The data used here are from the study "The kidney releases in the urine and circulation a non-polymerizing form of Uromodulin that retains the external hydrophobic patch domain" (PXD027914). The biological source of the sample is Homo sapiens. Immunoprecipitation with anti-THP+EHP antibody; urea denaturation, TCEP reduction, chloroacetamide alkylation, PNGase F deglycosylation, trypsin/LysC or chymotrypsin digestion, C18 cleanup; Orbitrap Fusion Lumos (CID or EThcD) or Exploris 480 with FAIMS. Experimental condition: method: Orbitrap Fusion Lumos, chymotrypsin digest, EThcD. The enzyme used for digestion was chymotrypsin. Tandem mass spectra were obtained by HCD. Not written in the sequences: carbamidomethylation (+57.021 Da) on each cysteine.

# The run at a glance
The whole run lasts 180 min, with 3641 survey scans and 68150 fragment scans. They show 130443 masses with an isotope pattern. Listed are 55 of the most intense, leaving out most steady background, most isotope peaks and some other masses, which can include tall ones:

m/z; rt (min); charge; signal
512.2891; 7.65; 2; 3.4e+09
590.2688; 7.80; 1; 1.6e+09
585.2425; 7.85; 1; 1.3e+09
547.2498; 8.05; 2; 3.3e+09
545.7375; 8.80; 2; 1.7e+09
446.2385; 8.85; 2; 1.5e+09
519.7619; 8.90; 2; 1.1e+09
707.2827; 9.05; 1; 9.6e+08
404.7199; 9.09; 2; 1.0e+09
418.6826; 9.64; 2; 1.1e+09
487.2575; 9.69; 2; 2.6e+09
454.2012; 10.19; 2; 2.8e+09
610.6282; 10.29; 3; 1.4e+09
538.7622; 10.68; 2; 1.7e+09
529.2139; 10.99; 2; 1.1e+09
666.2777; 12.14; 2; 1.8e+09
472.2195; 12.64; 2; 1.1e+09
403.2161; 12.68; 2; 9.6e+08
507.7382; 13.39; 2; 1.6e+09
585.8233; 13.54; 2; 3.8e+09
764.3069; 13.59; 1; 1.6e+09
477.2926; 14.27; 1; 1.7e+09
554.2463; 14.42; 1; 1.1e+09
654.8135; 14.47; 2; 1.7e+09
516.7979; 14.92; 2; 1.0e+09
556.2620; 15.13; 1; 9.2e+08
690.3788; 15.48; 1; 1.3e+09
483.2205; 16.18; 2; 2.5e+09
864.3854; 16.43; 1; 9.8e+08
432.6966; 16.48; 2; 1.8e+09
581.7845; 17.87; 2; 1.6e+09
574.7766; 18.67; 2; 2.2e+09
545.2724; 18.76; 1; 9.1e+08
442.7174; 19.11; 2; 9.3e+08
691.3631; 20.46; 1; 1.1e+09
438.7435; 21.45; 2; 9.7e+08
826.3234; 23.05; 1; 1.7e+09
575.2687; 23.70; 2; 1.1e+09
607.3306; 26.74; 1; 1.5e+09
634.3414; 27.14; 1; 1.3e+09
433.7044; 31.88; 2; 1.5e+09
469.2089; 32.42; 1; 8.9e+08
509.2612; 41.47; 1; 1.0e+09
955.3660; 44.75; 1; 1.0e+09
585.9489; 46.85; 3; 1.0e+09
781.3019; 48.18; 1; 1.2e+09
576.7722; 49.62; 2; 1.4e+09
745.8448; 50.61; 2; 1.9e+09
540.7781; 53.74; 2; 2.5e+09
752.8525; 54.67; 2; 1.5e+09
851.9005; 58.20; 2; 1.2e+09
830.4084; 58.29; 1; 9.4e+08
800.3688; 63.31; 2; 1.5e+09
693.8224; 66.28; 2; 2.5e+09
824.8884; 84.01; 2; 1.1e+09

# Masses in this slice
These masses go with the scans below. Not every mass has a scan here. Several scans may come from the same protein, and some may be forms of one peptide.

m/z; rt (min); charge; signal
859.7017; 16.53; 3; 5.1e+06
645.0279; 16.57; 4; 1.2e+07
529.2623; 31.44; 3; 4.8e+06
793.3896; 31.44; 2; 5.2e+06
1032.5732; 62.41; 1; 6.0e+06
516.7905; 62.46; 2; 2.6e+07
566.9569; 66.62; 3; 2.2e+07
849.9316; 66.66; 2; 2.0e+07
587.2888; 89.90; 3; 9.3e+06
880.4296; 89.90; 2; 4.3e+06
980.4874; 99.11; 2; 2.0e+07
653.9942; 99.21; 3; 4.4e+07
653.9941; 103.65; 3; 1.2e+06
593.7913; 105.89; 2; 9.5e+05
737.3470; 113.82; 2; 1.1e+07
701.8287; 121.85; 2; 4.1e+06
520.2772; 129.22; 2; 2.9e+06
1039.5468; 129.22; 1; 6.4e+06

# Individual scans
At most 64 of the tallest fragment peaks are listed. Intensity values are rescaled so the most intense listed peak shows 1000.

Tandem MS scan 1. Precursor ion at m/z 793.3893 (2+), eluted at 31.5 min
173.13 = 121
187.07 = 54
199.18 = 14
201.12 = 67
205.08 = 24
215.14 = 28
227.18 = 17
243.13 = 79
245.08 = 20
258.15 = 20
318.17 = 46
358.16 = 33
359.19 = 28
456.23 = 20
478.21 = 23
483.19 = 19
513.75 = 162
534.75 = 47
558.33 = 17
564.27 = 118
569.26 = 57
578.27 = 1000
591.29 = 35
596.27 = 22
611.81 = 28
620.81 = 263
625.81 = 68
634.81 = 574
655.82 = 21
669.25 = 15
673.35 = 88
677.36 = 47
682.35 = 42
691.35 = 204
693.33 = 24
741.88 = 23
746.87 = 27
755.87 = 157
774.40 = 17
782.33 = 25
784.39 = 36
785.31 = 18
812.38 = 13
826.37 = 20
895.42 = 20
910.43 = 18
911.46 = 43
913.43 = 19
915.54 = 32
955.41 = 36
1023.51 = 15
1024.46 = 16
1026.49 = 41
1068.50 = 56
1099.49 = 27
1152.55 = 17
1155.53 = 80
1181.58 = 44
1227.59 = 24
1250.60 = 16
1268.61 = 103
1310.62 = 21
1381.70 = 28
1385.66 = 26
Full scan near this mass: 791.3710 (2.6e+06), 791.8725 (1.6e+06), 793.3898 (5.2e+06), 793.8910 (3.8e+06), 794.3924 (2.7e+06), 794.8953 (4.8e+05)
Interpreted peaks:
y2	205.08
y3	318.17
y7	812.38
y8	913.43
y10	1099.49
y11	1227.59
y13	1385.66
y13^2	693.33
b2	201.12
b3	258.15
b4	359.19
b6	558.33
b7	673.35
b8	774.40
b9	911.46
b9^2	456.23
b10	1026.49
b10^2	513.75
b11	1155.53
b11^2	578.27
b12	1268.61
b12^2	634.81
b13	1381.70
b13^2	691.35
b14^2	755.87
y2-H2O	187.07
y8-H2O	895.42
y12-H2O	1310.62
y12-H2O^2	655.82
b11-H2O^2	569.26
b12-H2O	1250.60
b12-H2O^2	625.81
b13-H2O^2	682.35
b14-H2O^2	746.87
a2	173.13
precursor-H2O^2	784.39
int IL-CO	199.18
int EI-CO	215.14
int IL	227.18
int EI	243.13
int DE	245.08
int DEI	358.16
int THDE	483.19
Peptide call: SLGTKADTHDEILEG
Assignment confidence: high, 99%

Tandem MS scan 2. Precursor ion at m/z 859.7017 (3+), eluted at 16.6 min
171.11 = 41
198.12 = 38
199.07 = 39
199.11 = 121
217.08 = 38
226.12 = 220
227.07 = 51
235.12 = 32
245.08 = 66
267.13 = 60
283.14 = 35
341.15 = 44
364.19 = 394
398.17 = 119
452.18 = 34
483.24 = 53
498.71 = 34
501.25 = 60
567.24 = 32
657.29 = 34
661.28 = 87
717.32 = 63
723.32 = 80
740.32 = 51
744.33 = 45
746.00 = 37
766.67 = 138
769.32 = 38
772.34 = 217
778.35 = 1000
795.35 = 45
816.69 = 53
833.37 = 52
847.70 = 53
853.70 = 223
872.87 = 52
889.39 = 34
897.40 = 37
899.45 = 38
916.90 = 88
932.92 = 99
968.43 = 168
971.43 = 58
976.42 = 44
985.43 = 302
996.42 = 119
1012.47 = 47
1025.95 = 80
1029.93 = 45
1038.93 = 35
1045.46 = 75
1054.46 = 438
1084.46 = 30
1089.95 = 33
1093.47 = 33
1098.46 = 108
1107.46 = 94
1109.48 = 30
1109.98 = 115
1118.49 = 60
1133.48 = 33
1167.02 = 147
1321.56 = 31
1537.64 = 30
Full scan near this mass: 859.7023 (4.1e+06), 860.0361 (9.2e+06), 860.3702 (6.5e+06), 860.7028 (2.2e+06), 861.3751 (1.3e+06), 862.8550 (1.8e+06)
Interpreted peaks:
y2	267.13
y3	364.19
y4	501.25
y6	744.33
y8	996.42
y8^2	498.71
y9	1133.48
y9^2	567.24
y11	1321.56
y11^2	661.28
y13	1537.64
y13^2	769.32
y14^2	833.37
y15^2	897.40
y16^2	932.92
y17^2	968.43
y18^2	1025.95
y19^2	1054.46
y20^2	1118.49
y20^3	746.00
y21^2	1167.02
y21^3	778.35
y22^3	816.69
b2	245.08
b19^2	1038.93
b20^2	1107.46
y4-H2O	483.24
y19-H2O^2	1045.46
y20-H2O^2	1109.48
y20-NH3^2	1109.98
b2-H2O	227.07
b4-H2O	452.18
b19-H2O^2	1029.93
b20-H2O^2	1098.46
a2	217.08
precursor-H2O^3	853.70
int PT-CO	171.11
int PQ-CO	198.12
int PT	199.11
int PQ	226.12
int HP	235.12
int PQG	283.14
int DPQ	341.15
int DPQG	398.17
Peptide call: EDPQGDAAQKTDTSHHDQDHPTF
Assignment confidence: high, 99%

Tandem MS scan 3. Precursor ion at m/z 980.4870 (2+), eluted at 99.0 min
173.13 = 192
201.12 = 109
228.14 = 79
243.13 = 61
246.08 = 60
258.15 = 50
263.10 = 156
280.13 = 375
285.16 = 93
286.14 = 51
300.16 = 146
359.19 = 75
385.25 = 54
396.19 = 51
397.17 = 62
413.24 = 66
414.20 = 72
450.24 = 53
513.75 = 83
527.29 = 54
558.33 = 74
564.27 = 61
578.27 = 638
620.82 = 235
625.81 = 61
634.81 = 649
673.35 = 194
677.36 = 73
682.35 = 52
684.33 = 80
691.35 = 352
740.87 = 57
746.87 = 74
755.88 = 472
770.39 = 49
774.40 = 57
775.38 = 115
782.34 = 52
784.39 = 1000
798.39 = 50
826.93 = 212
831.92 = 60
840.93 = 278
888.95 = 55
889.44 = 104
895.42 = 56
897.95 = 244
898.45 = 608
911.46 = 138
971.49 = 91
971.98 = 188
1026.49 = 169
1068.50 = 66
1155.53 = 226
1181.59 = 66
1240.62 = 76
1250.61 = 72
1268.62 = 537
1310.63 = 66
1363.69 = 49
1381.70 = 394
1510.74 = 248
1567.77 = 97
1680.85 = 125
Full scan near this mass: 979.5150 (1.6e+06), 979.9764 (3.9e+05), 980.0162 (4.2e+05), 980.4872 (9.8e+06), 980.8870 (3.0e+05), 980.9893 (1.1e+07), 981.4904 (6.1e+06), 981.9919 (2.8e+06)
Relative to scan 1, this peptide measures about 374.20 Da heavier. The peaks in common include scan 1's b10^2, b11, b11^2, b12, b12^2, b13, b13^2 and b14^2.
Interpreted peaks:
y2	280.13
y4	450.24
b2	201.12
b3	258.15
b4	359.19
b6	558.33
b7	673.35
b8	774.40
b9	911.46
b10	1026.49
b10^2	513.75
b11	1155.53
b11^2	578.27
b12	1268.62
b12^2	634.81
b13	1381.70
b13^2	691.35
b14	1510.74
b14^2	755.88
b15	1567.77
b15^2	784.39
b16	1680.85
b16^2	840.93
b17^2	897.95
y2-NH3	263.10
b12-H2O	1250.61
b12-H2O^2	625.81
b13-H2O	1363.69
b13-H2O^2	682.35
b14-H2O^2	746.87
b15-H2O^2	775.38
b16-H2O^2	831.92
b17-H2O^2	888.95
b17-NH3^2	889.44
a2	173.13
a12	1240.62
precursor-H2O^2	971.49
precursor-NH3^2	971.98
int LN	228.14
int EI	243.13
int GLN	285.16
int LEG	300.16
int ILEG	413.24
int EGLN	414.20
Peptide call: SLGTKADTHDEILEGLNF
Assignment confidence: high, 99%

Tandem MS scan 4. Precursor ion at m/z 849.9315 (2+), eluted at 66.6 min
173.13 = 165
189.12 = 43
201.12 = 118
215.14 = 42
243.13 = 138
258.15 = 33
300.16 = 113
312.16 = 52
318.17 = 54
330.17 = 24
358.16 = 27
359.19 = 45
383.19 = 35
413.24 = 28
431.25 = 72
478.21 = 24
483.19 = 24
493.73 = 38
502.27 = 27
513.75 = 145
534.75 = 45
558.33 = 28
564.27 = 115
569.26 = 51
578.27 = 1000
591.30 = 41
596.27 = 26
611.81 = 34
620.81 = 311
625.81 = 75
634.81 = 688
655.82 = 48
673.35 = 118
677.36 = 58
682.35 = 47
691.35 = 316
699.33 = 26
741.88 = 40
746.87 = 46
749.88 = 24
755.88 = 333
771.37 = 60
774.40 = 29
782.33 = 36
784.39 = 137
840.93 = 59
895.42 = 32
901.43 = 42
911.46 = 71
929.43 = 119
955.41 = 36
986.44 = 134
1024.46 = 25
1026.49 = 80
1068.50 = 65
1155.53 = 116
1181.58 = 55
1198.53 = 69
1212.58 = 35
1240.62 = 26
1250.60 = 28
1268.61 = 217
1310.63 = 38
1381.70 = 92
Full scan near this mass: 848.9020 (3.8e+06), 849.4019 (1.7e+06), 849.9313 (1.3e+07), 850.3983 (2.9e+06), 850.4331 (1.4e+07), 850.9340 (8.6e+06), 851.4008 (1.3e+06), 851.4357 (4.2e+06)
Compared with scan 1, the neutral mass is about 113.08 Da heavier. The peaks in common include that scan's b10^2, b11, b11^2, b12, b12^2, b13, b13^2 and b14^2. Moved by the same mass, divided by the ion's charge: that scan's y2 to 318.17 (y3 here), y3 to 431.25 (y4 here), y10 to 1212.58 (y11 here), y13^2 to 749.88 (y14^2 here).
Interpreted peaks:
y2	189.12
y3	318.17
y4	431.25
y11	1212.58
y14^2	749.88
b2	201.12
b3	258.15
b4	359.19
b6	558.33
b7	673.35
b8	774.40
b9	911.46
b10	1026.49
b10^2	513.75
b11	1155.53
b11^2	578.27
b12	1268.61
b12^2	634.81
b13	1381.70
b13^2	691.35
b14^2	755.88
b15^2	784.39
y3-H2O	300.16
y4-H2O	413.24
b11-H2O^2	569.26
b12-H2O	1250.60
b12-H2O^2	625.81
b13-H2O^2	682.35
b14-H2O^2	746.87
a2	173.13
a12	1240.62
precursor-H2O^2	840.93
int EI-CO	215.14
int EI	243.13
int DEI	358.16
int THDE	483.19
Peptide call: SLGTKADTHDEILEGL
Assignment confidence: high, 99%

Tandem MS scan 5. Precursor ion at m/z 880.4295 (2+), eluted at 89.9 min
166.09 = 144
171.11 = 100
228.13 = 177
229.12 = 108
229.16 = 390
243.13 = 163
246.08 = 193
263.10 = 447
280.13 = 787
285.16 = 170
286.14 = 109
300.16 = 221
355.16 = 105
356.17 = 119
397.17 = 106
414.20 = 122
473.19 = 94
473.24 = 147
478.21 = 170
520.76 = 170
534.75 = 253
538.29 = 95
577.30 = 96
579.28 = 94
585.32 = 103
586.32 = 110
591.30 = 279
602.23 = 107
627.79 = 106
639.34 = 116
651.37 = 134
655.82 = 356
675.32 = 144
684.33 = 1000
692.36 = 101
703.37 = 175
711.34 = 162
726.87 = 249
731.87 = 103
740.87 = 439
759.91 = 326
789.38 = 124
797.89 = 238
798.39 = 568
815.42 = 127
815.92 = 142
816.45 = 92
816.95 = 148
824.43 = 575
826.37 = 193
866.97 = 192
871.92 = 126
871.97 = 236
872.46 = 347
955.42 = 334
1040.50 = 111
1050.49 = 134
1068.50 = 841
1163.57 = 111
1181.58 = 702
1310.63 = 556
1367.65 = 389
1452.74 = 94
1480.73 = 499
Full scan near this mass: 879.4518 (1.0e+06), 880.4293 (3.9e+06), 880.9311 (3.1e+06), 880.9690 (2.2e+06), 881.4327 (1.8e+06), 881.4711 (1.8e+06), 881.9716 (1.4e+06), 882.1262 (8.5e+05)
Against scan 3, this peptide measures about 200.12 Da lighter. Recurring here: that scan's y2. Shifted by that mass, divided by the ion's charge: that scan's b7 to 473.24 (b5 here), b9 to 711.34 (b7 here), b10 to 826.37 (b8 here), b11 to 955.42 (b9 here), b11^2 to 478.21 (b9^2 here).
Interpreted peaks:
y1	166.09
y2	280.13
y5	579.28
y6	692.36
b5	473.24
b7	711.34
b8	826.37
b9	955.42
b9^2	478.21
b10	1068.50
b10^2	534.75
b11	1181.58
b11^2	591.30
b12	1310.63
b12^2	655.82
b13	1367.65
b13^2	684.33
b14	1480.73
b14^2	740.87
b15^2	797.89
y2-NH3	263.10
b10-H2O	1050.49
b11-H2O	1163.57
b14-H2O^2	731.87
b15-NH3^2	789.38
a10	1040.50
a14	1452.74
precursor-NH3^2	871.92
int GL	171.11
int LN	228.13
int EI	243.13
int GLN	285.16
int LEG	300.16
int EGLN	414.20
Peptide call: GTKADTHDEILEGLNF
Assignment confidence: high, 99%

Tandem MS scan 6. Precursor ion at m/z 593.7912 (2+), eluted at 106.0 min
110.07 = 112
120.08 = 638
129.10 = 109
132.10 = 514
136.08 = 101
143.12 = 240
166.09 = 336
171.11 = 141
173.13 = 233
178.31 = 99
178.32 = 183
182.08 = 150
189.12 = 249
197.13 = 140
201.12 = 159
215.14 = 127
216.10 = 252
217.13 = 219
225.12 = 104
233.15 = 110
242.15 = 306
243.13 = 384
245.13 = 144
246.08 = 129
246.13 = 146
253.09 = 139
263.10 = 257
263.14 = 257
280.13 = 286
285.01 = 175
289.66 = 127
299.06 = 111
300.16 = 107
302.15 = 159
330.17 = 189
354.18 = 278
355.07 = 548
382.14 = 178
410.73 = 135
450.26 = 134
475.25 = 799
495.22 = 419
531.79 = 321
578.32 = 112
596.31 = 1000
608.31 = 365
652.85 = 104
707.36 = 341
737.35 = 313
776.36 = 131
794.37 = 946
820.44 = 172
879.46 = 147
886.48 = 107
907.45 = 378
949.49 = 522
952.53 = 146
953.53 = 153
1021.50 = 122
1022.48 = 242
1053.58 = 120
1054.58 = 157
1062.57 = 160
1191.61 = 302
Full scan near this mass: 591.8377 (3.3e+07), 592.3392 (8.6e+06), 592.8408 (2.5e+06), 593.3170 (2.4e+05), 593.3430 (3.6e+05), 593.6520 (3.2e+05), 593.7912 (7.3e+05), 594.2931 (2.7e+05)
Relative to scan 5, the neutral mass is about 573.28 Da lighter. Shared peaks include that scan's y1 and y2. Shifted by that mass: scan 5's b8 to 253.09 (b2 here), b9 to 382.14 (b3 here), b10 to 495.22 (b4 here), b11 to 608.31 (b5 here), b12 to 737.35 (b6 here).
Interpreted peaks:
y1	166.09
y2	280.13
b2	253.09
b3	382.14
b4	495.22
b5	608.31
b6	737.35
b7	794.37
b8	907.45
b9	1021.50
y2-NH3	263.10
b7-H2O	776.36
a8	879.46
int LEG	300.16
immonium H	110.07
immonium F	120.08
Peptide call: HDEILEGLNF
Assignment confidence: high, 99%

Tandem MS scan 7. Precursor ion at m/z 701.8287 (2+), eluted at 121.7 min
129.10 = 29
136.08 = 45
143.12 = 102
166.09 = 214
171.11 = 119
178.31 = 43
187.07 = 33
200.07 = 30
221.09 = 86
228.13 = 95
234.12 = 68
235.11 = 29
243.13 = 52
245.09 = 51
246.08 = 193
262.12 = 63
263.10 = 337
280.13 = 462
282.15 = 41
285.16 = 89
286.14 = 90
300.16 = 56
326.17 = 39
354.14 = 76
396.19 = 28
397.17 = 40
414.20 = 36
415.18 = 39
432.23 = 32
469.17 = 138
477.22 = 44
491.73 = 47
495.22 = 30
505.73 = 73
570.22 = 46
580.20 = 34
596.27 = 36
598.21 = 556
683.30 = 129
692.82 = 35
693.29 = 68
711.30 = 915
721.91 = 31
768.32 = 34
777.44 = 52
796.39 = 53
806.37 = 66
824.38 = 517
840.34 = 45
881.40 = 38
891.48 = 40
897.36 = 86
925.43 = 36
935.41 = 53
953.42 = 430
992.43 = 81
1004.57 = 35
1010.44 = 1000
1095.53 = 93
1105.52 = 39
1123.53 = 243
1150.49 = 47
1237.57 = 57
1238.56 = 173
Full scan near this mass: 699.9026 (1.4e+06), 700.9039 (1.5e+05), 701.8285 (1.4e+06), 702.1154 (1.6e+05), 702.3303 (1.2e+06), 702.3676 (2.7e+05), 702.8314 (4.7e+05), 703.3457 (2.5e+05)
Compared with scan 6, this peptide measures about 216.08 Da heavier. Recurring here: that scan's y1 and y2. Moved by the same mass: that scan's b2 to 469.17 (b4 here), b3 to 598.21 (b5 here), b4 to 711.30 (b6 here), b5 to 824.38 (b7 here), b6 to 953.42 (b8 here).
Interpreted peaks:
y1	166.09
y2	280.13
b3	354.14
b4	469.17
b5	598.21
b6	711.30
b7	824.38
b8	953.42
b8^2	477.22
b9	1010.44
b9^2	505.73
b10	1123.53
b11	1237.57
y2-H2O	262.12
y2-NH3	263.10
y4-H2O	432.23
b5-H2O	580.20
b6-H2O	693.29
b7-H2O	806.37
b8-H2O	935.41
b9-H2O	992.43
b10-H2O	1105.52
a5	570.22
a6	683.30
a7	796.39
a8	925.43
a10	1095.53
precursor-H2O^2	692.82
int GL-CO	143.12
int GL	171.11
int EG	187.07
int LN	228.13
int EI	243.13
int LEG-H2O	282.15
int GLN	285.16
int LEG	300.16
int EGLN	414.20
int HDEI	495.22
Peptide call: DTHDEILEGLNF
Assignment confidence: high, 99%

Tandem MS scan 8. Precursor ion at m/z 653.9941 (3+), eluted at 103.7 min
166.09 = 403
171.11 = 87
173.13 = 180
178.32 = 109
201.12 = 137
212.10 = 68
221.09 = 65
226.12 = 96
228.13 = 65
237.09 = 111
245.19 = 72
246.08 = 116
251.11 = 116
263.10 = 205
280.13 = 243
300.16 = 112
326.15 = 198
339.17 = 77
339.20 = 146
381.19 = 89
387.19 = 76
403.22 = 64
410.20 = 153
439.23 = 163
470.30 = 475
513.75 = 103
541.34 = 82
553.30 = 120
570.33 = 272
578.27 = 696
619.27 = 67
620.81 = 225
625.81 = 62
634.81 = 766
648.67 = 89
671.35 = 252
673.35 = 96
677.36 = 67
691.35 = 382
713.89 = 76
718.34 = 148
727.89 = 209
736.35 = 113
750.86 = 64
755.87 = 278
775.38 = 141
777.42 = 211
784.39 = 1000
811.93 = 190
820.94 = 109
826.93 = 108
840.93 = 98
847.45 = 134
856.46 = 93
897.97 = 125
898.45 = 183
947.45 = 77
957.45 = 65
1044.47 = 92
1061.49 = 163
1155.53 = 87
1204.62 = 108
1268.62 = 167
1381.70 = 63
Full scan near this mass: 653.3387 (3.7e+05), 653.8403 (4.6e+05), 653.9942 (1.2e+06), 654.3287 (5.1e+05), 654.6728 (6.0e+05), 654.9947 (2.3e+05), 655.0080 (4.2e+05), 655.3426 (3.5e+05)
The same neutral mass as scan 3, in a different charge state, but 5 min later. Recurring here: that scan's b12, b12^2, b13, b13^2, b14^2, b15^2, b16^2 and y2.
Interpreted peaks:
y1	166.09
y2	280.13
b2	201.12
b7	673.35
b10^2	513.75
b11	1155.53
b11^2	578.27
b12	1268.62
b12^2	634.81
b13	1381.70
b13^2	691.35
b14^2	755.87
b15^2	784.39
b16^2	840.93
y2-NH3	263.10
b12-H2O^2	625.81
b15-H2O^2	775.38
a2	173.13
int LG	171.11
int LN	228.13
int LEG	300.16
Peptide call: SLGTKADTHDEILEGLNF
Assignment confidence: high, 99%

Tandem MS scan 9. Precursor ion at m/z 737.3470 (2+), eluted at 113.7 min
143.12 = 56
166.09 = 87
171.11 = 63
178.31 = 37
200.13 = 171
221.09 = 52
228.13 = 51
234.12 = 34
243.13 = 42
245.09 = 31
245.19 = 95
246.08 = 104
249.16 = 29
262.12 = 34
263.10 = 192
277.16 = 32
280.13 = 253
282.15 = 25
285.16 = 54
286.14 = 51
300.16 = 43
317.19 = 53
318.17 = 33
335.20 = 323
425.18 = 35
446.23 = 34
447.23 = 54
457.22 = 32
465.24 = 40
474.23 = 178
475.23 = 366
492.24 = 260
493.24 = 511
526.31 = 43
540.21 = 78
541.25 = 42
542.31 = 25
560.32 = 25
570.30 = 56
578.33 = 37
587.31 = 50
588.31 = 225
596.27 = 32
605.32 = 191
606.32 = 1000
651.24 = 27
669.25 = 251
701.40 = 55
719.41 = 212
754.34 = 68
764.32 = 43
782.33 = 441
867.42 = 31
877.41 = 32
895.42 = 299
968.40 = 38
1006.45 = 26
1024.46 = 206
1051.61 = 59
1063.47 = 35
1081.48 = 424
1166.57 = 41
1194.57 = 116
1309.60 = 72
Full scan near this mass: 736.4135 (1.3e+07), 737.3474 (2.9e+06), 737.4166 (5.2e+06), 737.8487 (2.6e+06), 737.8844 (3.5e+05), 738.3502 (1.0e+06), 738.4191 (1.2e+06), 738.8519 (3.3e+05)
Relative to scan 7, this peptide measures about 71.04 Da heavier. Recurring here: scan 7's y1 and y2. Shifted by that mass: that scan's b3 to 425.18 (b4 here), b4 to 540.21 (b5 here), b5 to 669.25 (b6 here), b6 to 782.33 (b7 here), b7 to 895.42 (b8 here).
Interpreted peaks:
y1	166.09
y2	280.13
b4	425.18
b5	540.21
b6	669.25
b7	782.33
b8	895.42
b9	1024.46
b10	1081.48
b10^2	541.25
b11	1194.57
y2-H2O	262.12
y2-NH3	263.10
b6-H2O	651.24
b7-H2O	764.32
b8-H2O	877.41
b9-H2O	1006.45
b10-H2O	1063.47
a7	754.34
a8	867.42
a11	1166.57
int LEG-H2O	282.15
int GLN	285.16
int LEG	300.16
Peptide call: ADTHDEILEGLNF
Assignment confidence: high, 99%

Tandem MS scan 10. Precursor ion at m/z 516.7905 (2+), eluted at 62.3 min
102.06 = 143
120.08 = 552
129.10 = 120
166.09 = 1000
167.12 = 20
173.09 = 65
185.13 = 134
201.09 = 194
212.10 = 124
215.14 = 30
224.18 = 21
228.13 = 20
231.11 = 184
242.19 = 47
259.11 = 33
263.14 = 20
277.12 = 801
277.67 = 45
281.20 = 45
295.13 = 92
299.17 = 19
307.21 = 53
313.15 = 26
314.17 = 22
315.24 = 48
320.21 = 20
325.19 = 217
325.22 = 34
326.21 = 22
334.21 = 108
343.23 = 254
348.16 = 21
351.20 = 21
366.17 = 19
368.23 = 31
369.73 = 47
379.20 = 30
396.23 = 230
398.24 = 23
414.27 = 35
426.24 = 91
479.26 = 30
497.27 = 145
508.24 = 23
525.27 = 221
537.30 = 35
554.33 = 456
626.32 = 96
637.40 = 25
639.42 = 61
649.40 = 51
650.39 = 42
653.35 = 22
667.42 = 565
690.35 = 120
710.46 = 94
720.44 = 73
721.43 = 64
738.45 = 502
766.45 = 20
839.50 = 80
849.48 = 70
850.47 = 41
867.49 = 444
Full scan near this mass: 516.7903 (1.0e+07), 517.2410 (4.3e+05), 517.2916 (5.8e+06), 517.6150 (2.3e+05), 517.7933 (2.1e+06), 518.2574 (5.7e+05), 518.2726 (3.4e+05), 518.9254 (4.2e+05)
Interpreted peaks:
y1	166.09
y2	295.13
y3	366.17
y6	690.35
b2	242.19
b3	343.23
b5	554.33
b5^2	277.67
b6	667.42
b6^2	334.21
b7	738.45
b7^2	369.73
b8	867.49
y2-H2O	277.12
y3-H2O	348.16
b2-H2O	224.18
b3-H2O	325.22
b3-NH3	326.21
b5-NH3	537.30
b6-H2O	649.40
b6-NH3	650.39
b7-H2O	720.44
b7-NH3	721.43
b8-H2O	849.48
b8-NH3	850.47
a3	315.24
a6	639.42
a7	710.46
a8	839.50
int AE-CO	173.09
int LA	185.13
int AE	201.09
int PN	212.10
int IT	215.14
int NL	228.13
int NLA	299.17
int TPN	313.15
int LAE	314.17
int PNL	325.19
int PNLA	396.23
int ITPN	426.24
int PNLAE	525.27
immonium E	102.06
immonium F	120.08
Peptide call: KITPNLAEF
Assignment confidence: high, 99%

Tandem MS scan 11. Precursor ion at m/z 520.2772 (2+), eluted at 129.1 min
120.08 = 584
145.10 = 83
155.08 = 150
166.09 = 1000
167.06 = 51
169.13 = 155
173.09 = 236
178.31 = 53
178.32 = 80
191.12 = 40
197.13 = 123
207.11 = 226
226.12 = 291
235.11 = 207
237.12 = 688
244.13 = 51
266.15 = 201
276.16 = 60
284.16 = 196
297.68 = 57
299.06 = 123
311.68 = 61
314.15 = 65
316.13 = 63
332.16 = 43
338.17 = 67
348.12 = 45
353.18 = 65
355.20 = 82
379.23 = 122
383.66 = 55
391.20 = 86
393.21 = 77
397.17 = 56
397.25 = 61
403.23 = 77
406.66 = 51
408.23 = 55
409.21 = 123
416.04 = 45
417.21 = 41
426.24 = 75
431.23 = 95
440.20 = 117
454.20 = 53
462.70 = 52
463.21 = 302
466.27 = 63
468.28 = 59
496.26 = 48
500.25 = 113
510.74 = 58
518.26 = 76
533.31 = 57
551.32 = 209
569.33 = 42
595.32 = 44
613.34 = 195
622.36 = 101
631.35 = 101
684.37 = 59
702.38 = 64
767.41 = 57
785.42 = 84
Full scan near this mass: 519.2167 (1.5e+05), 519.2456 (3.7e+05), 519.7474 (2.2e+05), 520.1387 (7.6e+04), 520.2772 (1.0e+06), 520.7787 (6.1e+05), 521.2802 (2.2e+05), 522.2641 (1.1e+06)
Interpreted peaks:
y1	166.09
y2	237.12
y3	338.17
y4	409.21
b2	235.11
b3	332.16
b4	431.23
b5	518.26
b6	631.35
b7	702.38
y4-H2O	391.20
b3-H2O	314.15
b5-H2O	500.25
b6-H2O	613.34
b7-H2O	684.37
b8-H2O	785.42
a2	207.11
a4	403.23
int AT-CO	145.10
int AT-H2O	155.08
int PV-CO	169.13
int AT	173.09
int PV	197.13
int ATA-H2O	226.12
int ATA	244.13
int SPV-H2O	266.15
int SPV	284.16
int PVSI	397.25
int PVSIA	468.28
int PVSIAT	569.33
immonium F	120.08
Peptide call: FSPVSIATAF
Assignment confidence: high, 99%

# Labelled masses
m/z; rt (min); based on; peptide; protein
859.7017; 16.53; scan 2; EDPQGDAAQKTDTSHHDQDHPTF; SERPINA1
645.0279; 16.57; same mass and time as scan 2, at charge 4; EDPQGDAAQKTDTSHHDQDHPTF; SERPINA1
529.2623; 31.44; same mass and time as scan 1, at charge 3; SLGTKADTHDEILEG; SERPINA1
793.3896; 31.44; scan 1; SLGTKADTHDEILEG; SERPINA1
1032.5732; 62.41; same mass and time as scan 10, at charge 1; KITPNLAEF; SERPINA1
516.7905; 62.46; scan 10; KITPNLAEF; SERPINA1
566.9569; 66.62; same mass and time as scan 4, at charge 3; SLGTKADTHDEILEGL; SERPINA1
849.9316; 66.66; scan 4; SLGTKADTHDEILEGL; SERPINA1
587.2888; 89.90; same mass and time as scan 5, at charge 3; GTKADTHDEILEGLNF; SERPINA1
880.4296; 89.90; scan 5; GTKADTHDEILEGLNF; SERPINA1
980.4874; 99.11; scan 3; SLGTKADTHDEILEGLNF; SERPINA1
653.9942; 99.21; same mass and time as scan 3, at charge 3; SLGTKADTHDEILEGLNF; SERPINA1
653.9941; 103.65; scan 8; SLGTKADTHDEILEGLNF; SERPINA1
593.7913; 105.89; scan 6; HDEILEGLNF; SERPINA1
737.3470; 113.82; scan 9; ADTHDEILEGLNF; SERPINA1
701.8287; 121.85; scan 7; DTHDEILEGLNF; SERPINA1
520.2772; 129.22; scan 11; FSPVSIATAF; SERPINA1
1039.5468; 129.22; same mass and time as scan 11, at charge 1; FSPVSIATAF; SERPINA1

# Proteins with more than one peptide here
- Scans 1, 2, 3, 4, 5, 6, 7, 8, 9, 10 and 11: 10 peptides of Alpha-1-antitrypsin (SERPINA1, P01009). These scans cover residues 25-47, 49-57, 76-85 and 89-106 of its 418 residues.